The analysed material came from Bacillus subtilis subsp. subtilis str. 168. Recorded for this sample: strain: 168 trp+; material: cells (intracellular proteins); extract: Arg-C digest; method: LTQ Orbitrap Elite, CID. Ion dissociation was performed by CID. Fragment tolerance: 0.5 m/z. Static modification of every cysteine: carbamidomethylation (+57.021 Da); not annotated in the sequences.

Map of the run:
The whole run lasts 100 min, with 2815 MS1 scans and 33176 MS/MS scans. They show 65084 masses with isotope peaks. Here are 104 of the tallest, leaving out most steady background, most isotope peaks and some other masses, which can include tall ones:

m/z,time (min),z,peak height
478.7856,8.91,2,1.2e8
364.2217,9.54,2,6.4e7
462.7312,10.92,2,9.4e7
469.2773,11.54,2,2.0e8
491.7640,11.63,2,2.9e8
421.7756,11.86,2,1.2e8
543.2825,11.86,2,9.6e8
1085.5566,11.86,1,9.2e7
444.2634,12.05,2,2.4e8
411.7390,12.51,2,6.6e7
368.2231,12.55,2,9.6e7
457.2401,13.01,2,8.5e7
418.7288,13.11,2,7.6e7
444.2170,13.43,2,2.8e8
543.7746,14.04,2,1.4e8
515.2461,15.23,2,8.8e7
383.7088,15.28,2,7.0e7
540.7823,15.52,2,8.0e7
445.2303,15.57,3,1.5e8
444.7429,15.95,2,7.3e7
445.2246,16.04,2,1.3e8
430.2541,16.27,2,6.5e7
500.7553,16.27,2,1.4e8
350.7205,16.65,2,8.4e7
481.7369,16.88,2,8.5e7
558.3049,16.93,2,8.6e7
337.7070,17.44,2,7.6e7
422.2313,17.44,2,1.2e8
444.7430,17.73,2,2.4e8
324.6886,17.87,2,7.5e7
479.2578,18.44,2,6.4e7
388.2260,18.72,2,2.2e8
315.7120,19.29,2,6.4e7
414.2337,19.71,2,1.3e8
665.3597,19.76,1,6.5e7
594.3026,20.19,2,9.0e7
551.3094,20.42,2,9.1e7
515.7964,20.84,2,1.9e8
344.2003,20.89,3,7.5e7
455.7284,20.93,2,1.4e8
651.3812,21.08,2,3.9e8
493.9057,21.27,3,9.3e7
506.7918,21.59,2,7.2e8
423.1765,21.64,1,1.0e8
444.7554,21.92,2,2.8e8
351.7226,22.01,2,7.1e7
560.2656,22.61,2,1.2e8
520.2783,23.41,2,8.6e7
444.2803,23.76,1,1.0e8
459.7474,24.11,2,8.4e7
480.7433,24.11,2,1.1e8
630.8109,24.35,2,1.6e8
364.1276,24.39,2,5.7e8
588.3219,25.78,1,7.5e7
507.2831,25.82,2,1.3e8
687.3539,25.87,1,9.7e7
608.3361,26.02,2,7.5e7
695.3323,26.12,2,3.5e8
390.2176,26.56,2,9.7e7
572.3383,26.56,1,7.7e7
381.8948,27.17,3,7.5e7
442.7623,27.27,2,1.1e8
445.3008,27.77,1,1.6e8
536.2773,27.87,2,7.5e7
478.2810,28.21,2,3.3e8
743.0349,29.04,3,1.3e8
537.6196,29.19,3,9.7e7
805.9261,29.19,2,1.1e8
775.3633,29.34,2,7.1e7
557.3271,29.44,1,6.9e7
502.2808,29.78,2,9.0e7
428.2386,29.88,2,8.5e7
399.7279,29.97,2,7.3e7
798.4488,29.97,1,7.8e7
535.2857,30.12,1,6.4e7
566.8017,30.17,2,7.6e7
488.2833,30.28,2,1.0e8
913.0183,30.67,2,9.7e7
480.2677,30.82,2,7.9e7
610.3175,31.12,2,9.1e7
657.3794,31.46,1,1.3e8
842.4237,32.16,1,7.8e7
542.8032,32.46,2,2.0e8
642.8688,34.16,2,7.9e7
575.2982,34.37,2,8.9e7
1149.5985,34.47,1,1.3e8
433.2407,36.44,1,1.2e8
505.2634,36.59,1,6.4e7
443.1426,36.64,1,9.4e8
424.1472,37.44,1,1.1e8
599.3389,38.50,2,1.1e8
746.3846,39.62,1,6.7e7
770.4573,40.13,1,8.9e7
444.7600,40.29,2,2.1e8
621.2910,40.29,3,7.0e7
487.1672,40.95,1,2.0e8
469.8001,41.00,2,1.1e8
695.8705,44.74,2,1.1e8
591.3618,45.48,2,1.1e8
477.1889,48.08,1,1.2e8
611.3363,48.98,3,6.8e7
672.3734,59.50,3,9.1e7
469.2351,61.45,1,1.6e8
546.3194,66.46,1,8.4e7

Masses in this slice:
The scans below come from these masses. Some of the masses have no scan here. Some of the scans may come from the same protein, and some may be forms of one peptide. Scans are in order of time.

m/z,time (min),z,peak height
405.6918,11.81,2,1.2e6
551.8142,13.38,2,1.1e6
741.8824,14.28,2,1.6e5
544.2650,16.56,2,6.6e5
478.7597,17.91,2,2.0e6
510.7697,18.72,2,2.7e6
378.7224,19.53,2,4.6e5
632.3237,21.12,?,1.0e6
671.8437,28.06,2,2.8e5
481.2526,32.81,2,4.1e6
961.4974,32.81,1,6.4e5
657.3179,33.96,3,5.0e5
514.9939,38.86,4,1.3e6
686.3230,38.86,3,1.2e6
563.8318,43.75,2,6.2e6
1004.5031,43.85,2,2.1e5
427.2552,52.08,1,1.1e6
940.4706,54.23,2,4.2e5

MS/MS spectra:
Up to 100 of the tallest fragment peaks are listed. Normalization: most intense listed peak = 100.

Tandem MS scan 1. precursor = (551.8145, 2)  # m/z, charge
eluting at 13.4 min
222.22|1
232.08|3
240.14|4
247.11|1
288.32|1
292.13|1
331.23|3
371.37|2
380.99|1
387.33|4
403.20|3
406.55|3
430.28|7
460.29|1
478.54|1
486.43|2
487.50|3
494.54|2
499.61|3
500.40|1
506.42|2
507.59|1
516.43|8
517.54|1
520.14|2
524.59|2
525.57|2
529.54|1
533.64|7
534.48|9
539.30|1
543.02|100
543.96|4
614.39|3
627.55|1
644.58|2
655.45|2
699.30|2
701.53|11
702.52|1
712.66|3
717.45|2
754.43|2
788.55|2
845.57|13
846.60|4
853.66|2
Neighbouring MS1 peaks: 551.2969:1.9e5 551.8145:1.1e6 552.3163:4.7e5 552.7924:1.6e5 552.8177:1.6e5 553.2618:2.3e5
Candidate: EKGSSAIVVGR
Confidence: near certain, 99%
Protein: Orotidine 5'-phosphate decarboxylase (pyrF, P25971)
Fragment matches: y2 232.08, b2-H2O 240.14, y3 331.23, y4 430.28, y10++ 487.50, p-H2O++ 543.02, y6 614.39, y7 701.53, y7 13C 702.52, y8 788.55, y9 845.57, y9 13C 846.60

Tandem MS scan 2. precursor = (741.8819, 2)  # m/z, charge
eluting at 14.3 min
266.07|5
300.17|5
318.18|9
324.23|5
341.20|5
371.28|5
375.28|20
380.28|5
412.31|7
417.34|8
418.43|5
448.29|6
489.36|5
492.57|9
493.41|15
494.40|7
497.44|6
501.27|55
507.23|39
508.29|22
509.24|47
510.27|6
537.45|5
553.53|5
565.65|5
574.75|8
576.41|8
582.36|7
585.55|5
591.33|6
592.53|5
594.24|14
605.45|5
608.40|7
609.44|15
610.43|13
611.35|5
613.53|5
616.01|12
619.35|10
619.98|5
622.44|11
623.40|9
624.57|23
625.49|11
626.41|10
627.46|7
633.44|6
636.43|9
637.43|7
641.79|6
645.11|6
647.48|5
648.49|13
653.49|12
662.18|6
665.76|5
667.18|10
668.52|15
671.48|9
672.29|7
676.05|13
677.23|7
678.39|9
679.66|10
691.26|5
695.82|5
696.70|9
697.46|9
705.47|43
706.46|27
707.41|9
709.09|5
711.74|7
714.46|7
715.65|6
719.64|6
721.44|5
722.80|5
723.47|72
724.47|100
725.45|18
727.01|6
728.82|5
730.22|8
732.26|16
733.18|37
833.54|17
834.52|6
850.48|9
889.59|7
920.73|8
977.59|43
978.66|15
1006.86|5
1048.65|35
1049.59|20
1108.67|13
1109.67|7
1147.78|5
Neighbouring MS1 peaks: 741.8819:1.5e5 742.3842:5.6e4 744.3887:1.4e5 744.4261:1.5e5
Candidate: FSTVAGSKGSADTVR
Confidence: near certain, 99%
Protein: Catalase-2 (katE, P42234)
Fragment matches: b3-H2O 318.18, y3 375.28, a7 622.44, y6 648.49, y14++ 668.52, y7 705.47, p-H2O++ 733.18, y8 833.54, y8 13C 834.52, y10 977.59, y10 13C 978.66, y11 1048.65, y11 13C 1049.59, b12 1108.67, b12 13C 1109.67, y12 1147.78

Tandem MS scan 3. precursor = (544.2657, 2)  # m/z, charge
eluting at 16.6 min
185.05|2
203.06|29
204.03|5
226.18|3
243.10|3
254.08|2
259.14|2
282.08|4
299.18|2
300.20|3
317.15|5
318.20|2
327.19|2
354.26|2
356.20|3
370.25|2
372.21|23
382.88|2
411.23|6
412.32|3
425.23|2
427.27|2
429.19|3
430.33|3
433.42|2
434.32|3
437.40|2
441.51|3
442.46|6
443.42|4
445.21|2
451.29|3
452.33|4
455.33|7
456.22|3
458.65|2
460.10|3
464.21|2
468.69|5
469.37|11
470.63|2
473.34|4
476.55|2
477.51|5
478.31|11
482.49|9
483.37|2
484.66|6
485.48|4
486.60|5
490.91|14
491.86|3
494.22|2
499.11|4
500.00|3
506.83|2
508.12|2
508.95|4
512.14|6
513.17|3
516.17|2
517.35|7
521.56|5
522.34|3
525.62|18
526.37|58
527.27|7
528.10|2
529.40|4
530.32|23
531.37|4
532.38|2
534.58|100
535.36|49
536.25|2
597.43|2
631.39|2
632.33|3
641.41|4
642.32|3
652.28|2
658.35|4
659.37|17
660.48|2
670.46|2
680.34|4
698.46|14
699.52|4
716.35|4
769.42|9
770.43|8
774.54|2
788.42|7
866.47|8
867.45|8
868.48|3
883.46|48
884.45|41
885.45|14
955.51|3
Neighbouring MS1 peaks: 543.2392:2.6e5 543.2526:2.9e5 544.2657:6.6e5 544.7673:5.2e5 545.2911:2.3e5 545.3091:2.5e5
Candidate: EGLEEGTPAGK
Confidence: near certain, 99%
Protein: Orotidine 5'-phosphate decarboxylase (pyrF, P25971)
Fragment matches: b3-H2O 282.08, b3 300.20, y4-H2O 354.26, y4 372.21, b4-H2O 411.23, b4 429.19, y5-H2O 455.33, y5 473.34, y6 530.32, y6 13C 531.37, y7-H2O 641.41, y7 659.37, y7 13C 660.48, b7-H2O 698.46, b7-H2O 13C 699.52, b7 716.35, y8 788.42, b9-H2O 866.47, y9-H2O 883.46

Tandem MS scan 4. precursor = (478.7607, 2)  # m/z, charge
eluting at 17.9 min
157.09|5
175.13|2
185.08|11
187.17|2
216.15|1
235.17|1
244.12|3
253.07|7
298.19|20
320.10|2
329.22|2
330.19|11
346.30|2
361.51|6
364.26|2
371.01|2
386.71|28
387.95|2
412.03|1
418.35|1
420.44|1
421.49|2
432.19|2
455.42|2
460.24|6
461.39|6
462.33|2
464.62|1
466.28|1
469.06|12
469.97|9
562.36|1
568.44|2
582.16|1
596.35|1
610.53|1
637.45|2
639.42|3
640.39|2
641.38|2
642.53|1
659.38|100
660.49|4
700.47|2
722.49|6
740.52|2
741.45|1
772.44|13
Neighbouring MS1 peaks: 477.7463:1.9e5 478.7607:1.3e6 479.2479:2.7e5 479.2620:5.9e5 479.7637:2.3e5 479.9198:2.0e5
Candidate: no confident match

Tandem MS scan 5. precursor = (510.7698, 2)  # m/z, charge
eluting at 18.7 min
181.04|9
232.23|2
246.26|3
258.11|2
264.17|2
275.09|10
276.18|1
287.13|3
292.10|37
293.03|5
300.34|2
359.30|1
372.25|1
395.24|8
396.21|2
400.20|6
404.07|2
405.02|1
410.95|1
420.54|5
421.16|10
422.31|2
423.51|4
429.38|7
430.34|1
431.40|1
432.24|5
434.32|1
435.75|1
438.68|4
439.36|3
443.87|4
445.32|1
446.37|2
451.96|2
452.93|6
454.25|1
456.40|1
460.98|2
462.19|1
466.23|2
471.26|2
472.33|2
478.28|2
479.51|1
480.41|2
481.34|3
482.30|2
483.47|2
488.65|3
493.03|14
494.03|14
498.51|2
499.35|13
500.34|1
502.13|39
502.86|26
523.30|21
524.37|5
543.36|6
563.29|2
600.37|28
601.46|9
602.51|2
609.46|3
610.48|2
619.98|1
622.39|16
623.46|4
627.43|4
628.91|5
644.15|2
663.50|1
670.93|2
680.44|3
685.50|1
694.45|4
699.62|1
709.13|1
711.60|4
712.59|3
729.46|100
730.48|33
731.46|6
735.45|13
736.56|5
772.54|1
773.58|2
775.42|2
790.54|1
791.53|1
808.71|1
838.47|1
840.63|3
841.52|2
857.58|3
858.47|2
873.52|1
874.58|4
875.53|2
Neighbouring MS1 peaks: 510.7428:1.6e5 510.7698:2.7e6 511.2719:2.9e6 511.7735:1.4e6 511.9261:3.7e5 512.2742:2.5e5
Candidate: YQEGPSIVK
Confidence: near certain, 99%
Protein: Orotidine 5'-phosphate decarboxylase (pyrF, P25971)
Fragment matches: y2 246.26, b2-NH3 275.09, b2 292.10, b3 421.16, b3 13C 422.31, b4 478.28, p-H2O++ 502.13, y5 543.36, y6 600.37, y6 13C 601.46, y7 729.46, y7 13C 730.48, b7 775.42

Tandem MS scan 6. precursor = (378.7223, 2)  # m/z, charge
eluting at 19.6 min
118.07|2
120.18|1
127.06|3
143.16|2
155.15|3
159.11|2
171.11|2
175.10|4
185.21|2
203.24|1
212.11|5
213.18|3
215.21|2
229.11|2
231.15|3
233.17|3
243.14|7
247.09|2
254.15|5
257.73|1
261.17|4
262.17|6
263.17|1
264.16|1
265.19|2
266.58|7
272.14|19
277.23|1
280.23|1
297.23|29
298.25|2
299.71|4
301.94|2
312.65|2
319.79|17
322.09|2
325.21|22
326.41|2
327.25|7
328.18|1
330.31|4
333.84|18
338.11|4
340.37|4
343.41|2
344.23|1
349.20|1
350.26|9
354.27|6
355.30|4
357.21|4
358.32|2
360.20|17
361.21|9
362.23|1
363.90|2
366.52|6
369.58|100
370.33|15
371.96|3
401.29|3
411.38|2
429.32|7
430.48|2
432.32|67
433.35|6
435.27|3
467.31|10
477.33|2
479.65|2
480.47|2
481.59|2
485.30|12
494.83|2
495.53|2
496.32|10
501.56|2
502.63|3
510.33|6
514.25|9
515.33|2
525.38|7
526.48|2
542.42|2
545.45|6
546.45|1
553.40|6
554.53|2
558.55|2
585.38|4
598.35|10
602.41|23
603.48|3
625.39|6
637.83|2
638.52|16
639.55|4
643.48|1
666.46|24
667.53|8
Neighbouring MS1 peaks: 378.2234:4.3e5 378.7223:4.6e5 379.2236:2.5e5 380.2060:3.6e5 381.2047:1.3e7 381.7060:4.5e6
Candidate: GPGLGLSR
Confidence: very likely, 95%
Protein: tRNA nuclease WapA (wapA, Q07833)
Fragment matches: a2 127.06, b2 155.15, y1 175.10, b3 212.11, y2 262.17, a4 297.23, b4 325.21, y7++ 350.26, p-H2O++ 369.58, y4 432.32, y4 13C 433.35, a6 467.31, y5 545.45, y5 13C 546.45, y6-NH3 585.38, y6 602.41, y6 13C 603.48

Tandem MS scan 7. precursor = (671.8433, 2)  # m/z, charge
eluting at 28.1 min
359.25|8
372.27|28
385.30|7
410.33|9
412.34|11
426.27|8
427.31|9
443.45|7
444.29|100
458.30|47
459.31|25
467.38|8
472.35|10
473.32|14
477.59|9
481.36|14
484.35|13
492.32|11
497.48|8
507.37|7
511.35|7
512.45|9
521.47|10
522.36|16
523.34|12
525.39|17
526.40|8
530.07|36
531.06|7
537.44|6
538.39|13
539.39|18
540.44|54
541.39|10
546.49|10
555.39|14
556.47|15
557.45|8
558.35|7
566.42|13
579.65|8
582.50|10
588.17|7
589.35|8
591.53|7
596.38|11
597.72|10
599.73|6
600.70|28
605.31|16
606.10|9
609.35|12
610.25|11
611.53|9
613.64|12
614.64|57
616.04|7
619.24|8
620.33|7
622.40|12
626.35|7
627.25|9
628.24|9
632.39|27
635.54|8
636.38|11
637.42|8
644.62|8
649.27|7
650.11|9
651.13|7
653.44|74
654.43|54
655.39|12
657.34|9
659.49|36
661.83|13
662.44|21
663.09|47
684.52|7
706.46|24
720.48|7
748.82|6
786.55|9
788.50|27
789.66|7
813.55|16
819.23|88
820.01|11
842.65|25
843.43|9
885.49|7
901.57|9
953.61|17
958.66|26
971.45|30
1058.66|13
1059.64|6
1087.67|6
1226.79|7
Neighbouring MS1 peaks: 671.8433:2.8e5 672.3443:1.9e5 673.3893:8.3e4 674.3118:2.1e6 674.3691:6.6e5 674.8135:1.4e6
Against scan 3, the neutral mass is about 255.16 Da heavier. Recurring here: scan 3's y4, y5, y6, y7 and y8. Shifted by that mass: scan 3's b3 to 555.39 (b6 here), b4 to 684.52 (b7 here), b7 to 971.45 (b10 here).
Candidate: AALEGLEEGTPAGK
Confidence: near certain, 99%
Protein: Orotidine 5'-phosphate decarboxylase (pyrF, P25971)
Fragment matches: y4 372.27, b4 385.30, y5 473.32, y6 530.07, y6 13C 531.06, b6-H2O 537.44, b6 555.39, y7 659.49, p-H2O++ 663.09, b7 684.52, y8 788.50, y8 13C 789.66, b8 813.55, y9 901.57, b10-H2O 953.61, y10 958.66, b10 971.45, y11 1087.67

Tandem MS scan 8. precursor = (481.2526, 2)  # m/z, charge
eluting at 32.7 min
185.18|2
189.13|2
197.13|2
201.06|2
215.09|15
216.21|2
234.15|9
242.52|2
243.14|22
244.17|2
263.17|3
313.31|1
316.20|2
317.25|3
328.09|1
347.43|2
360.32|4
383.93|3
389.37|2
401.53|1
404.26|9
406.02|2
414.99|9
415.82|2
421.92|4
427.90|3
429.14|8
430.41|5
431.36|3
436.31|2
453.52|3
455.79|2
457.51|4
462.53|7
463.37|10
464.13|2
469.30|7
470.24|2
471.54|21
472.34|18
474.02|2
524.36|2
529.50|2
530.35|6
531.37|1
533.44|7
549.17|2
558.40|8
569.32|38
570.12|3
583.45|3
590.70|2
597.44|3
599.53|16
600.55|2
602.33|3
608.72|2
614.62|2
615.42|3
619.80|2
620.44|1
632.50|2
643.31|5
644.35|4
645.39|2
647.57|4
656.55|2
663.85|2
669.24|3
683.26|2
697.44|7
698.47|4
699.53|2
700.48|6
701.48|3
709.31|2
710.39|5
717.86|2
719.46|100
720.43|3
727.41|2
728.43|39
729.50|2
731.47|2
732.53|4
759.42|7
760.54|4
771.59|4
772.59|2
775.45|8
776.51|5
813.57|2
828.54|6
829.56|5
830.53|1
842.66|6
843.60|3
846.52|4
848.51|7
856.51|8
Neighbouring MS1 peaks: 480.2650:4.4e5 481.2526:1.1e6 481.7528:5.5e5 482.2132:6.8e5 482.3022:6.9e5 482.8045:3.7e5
Candidate: LEWEGIKS
Confidence: near certain, 99%
Protein: Orotidine 5'-phosphate decarboxylase (pyrF, P25971)
Fragment matches: a2 215.09, y2 234.15, b2 243.14, y4 404.26, b3 429.14, a4 530.35, y5 533.44, b4 558.40, b5 615.42, b6-H2O 710.39, y6 719.46, y6 13C 720.43, b6 728.43, b6 13C 729.50, a7 828.54, y7 848.51, b7 856.51

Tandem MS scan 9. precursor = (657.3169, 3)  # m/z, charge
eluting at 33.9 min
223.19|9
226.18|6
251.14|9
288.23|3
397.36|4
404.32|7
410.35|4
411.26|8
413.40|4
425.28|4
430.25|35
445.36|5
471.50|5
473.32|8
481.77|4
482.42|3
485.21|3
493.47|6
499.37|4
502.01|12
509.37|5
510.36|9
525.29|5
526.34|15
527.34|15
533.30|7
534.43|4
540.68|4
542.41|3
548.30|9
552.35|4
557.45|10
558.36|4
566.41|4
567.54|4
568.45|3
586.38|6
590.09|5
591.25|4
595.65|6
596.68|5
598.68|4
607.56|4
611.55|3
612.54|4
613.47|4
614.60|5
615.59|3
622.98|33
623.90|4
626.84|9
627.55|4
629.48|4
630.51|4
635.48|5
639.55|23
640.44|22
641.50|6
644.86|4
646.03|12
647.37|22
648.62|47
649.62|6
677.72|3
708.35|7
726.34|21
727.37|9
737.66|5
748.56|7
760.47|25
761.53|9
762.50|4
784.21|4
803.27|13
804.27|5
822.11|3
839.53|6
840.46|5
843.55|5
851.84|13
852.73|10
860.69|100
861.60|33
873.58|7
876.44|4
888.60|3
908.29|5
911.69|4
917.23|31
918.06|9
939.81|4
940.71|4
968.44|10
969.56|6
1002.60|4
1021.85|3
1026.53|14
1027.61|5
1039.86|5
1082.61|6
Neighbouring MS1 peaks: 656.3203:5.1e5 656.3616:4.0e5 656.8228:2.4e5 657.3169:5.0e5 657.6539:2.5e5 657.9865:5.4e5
Candidate: HIDMNDLENKLNETQR
Confidence: near certain, 99%
Protein: 8-amino-7-oxononanoate synthase 2 (bioF, P53556)
Fragment matches: a2 223.19, b2 251.14, y3 404.32, y8++ 502.01, y4 533.30, y9-H2O++ 557.45, y10++ 622.98, y5 647.37, b6-H2O 708.35, b6 726.34, b6 13C 727.37, y6 760.47, y6 13C 761.53, y13++ 803.27, y14++ 860.69, y7 888.60, y15++ 917.23, b8 968.44, b8 13C 969.56, y8 1002.60

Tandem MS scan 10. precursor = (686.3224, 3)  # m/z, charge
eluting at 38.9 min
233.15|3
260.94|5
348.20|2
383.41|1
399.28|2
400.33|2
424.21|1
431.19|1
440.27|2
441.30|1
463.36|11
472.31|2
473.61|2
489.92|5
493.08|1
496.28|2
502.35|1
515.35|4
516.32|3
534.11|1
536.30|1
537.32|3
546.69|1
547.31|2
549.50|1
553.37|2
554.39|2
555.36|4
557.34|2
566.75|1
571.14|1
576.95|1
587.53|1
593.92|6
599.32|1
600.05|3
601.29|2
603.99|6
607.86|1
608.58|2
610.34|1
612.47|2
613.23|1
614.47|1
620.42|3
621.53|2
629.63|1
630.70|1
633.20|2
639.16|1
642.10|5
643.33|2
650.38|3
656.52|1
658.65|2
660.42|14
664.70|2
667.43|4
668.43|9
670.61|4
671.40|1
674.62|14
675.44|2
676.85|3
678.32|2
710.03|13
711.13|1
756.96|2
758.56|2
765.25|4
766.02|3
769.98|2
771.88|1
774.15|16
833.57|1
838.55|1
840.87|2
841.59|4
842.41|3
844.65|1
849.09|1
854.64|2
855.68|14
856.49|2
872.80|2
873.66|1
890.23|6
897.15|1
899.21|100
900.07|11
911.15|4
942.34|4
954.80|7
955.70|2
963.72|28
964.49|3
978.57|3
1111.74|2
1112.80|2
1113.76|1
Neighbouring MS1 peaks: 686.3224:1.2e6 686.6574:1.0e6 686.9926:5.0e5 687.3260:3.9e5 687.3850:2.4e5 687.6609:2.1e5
Candidate: MESYQVLLDHYYPKDR
Confidence: very likely, 90%
Protein: Sulfate adenylyltransferase (sat, O34764)
Fragment matches: a2 233.15, b3 348.20, y4 515.35, y9++ 603.99, y10++ or y5-H2O 660.42, y11++ 710.03, y12++ 774.15, y6 841.59, y13++ 855.68, y14++ 899.21, y15++ 963.72, y7 978.57

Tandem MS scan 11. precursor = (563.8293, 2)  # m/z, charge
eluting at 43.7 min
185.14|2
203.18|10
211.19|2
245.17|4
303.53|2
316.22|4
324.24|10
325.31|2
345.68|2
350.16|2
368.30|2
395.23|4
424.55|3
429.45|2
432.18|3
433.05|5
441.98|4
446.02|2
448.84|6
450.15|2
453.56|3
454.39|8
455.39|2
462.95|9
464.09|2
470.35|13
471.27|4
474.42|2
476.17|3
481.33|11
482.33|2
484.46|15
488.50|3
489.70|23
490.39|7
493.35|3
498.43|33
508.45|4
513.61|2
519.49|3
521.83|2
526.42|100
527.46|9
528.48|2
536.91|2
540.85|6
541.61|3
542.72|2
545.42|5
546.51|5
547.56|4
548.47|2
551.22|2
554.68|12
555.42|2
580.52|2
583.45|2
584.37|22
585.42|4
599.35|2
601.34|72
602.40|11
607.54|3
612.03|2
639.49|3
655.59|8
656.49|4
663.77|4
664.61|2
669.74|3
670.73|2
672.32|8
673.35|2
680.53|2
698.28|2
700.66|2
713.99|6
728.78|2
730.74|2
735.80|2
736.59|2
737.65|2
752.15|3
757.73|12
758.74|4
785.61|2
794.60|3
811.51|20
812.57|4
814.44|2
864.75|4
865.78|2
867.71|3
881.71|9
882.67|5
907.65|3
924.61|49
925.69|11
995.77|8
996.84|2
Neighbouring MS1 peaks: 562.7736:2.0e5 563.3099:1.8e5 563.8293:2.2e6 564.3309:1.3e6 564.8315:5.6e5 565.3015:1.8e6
Candidate: MKNNLPIIAL
Confidence: very likely, 90%
Protein: Orotidine 5'-phosphate decarboxylase (pyrF, P25971)
Fragment matches: y2-H2O 185.14, y2 203.18, y3 316.22, b8++ 462.95, b4-H2O 470.35, y9++ or b9++ 498.43, y5-H2O 508.45, y5 526.42, y5 13C 527.46, p-H2O++ 554.68, b5-H2O 583.45, b5-NH3 584.37, b5-NH3 13C 585.42, b5 601.34, b5 13C 602.40, y6 639.49, b7 811.51, b7 13C 812.57, b8-NH3 907.65, b8 924.61, b8 13C 925.69, y9 995.77, y9 13C 996.84

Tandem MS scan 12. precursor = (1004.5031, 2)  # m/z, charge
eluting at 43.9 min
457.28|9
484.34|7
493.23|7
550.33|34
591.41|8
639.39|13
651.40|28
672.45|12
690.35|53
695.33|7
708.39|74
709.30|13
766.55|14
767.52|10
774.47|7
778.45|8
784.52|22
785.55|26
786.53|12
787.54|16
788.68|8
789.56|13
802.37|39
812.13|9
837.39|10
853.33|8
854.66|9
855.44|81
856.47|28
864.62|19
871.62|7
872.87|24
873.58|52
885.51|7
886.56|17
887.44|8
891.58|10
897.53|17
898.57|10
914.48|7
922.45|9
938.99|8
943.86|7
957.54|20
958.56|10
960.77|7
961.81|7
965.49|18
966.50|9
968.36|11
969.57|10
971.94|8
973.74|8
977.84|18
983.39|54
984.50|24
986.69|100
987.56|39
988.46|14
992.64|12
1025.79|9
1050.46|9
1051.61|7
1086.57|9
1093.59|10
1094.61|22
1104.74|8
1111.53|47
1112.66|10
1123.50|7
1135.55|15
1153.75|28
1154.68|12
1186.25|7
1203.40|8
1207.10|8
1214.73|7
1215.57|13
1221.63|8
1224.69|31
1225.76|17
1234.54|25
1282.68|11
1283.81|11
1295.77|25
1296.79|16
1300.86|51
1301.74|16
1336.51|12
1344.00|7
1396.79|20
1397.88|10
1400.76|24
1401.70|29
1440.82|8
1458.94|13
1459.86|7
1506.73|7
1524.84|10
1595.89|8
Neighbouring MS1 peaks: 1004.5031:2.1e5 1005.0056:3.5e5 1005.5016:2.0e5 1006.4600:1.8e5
Candidate: LIDAAQTALQQFGTGSSGSR
Confidence: near certain, 99%
Protein: 8-amino-7-oxononanoate synthase 2 (bioF, P53556)
Fragment matches: b5 484.34, y5 493.23, y6 550.33, y7 651.40, b7-H2O 695.33, y8 708.39, y8 13C 709.30, b8-H2O 766.55, b8 784.52, y9 855.44, y9 13C 856.47, y18++ 891.58, b9 897.53, b9 13C 898.57, y10-H2O 965.49, y10 983.39, y10 13C 984.50, b10 1025.79, y11-H2O 1093.59, y11-NH3 1094.61, y11 1111.53, y11 13C 1112.66, b11 1153.75, b11 13C 1154.68, y12 1224.69, y12 13C 1225.76, b12-H2O 1282.68, b12-H2O 13C 1283.81, y13 1295.77, y13 13C 1296.79, b12 1300.86, b12 13C 1301.74, y14 1396.79, y14 13C 1397.88, b14-H2O 1440.82, b14 1458.94, b14 13C 1459.86, y15-H2O 1506.73, y15 1524.84, y16 1595.89

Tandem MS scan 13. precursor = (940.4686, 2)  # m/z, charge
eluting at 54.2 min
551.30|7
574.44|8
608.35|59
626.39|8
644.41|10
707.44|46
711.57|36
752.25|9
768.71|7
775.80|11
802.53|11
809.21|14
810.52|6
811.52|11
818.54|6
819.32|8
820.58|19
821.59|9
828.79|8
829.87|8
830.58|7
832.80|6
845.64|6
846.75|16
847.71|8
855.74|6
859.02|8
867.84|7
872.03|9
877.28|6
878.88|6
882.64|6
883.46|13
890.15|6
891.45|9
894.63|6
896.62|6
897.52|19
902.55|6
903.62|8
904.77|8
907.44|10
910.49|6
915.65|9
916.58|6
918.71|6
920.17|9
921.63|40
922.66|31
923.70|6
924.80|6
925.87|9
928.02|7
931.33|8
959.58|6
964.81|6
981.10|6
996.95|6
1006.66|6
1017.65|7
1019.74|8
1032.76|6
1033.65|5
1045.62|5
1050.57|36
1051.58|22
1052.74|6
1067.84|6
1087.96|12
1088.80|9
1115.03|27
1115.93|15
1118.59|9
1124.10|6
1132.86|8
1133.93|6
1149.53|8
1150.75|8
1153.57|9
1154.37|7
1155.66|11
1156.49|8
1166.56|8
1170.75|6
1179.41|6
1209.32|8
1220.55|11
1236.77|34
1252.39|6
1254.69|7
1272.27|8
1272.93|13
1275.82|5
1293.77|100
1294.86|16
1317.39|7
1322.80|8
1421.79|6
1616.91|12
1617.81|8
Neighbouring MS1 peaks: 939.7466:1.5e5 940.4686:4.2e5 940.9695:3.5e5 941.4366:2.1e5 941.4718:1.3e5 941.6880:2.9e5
Candidate: [Gln->pyro-Glu]-QFAEKGWETIVGFQTR
Confidence: near certain, 99%
Protein: Sulfate adenylyltransferase (sat, O34764)
Fragment matches: y4 551.30, y5 608.35, b6-H2O 626.39, b6 644.41, y6 707.44, y12++ 711.57, a7 or y7-H2O 802.53, y14++ 811.52, y7 820.58, y7 13C 821.59, b7 830.58, y8-H2O 903.62, y8 921.63, b8 959.58, y9 1050.57, y9 13C 1051.58, b10-H2O 1155.66, b10-H2O 13C 1156.49, y10 1236.77, b11-H2O 1254.69, y11-H2O 1275.82, y11 1293.77, y11 13C 1294.86, y12 1421.79

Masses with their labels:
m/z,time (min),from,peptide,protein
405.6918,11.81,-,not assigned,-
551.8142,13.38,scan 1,EKGSSAIVVGR,pyrF
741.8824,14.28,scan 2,FSTVAGSKGSADTVR,katE
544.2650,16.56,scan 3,EGLEEGTPAGK,pyrF
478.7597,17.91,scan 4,not assigned,-
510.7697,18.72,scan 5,YQEGPSIVK,pyrF
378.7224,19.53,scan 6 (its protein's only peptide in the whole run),GPGLGLSR,wapA (rests on one peptide)
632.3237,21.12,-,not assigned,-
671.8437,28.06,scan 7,AALEGLEEGTPAGK,pyrF
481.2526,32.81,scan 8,LEWEGIKS,pyrF
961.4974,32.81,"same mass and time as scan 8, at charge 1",LEWEGIKS,pyrF
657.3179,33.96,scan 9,HIDMNDLENKLNETQR,bioF
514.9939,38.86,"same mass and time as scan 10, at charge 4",MESYQVLLDHYYPKDR,sat
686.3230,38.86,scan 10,MESYQVLLDHYYPKDR,sat
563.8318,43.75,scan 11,MKNNLPIIAL,pyrF
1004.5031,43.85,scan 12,LIDAAQTALQQFGTGSSGSR,bioF
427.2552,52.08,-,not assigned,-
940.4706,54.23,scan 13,[Gln->pyro-Glu]-QFAEKGWETIVGFQTR,sat

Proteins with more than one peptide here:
- Scans 1, 3, 5, 7, 8 and 11: 6 peptides of Orotidine 5'-phosphate decarboxylase (pyrF, P25971). These scans cover residues 1-10, 40-48, 98-111, 205-215 and 232-239 of its 239 residues.
- Scans 9 and 12: 2 peptides of 8-amino-7-oxononanoate synthase 2 (bioF, P53556). These scans cover residues 58-77 and 152-167 of its 389 residues.
- Scans 10 and 13: 2 peptides of Sulfate adenylyltransferase (sat, O34764). These scans cover residues 172-187 and 228-243 of its 382 residues.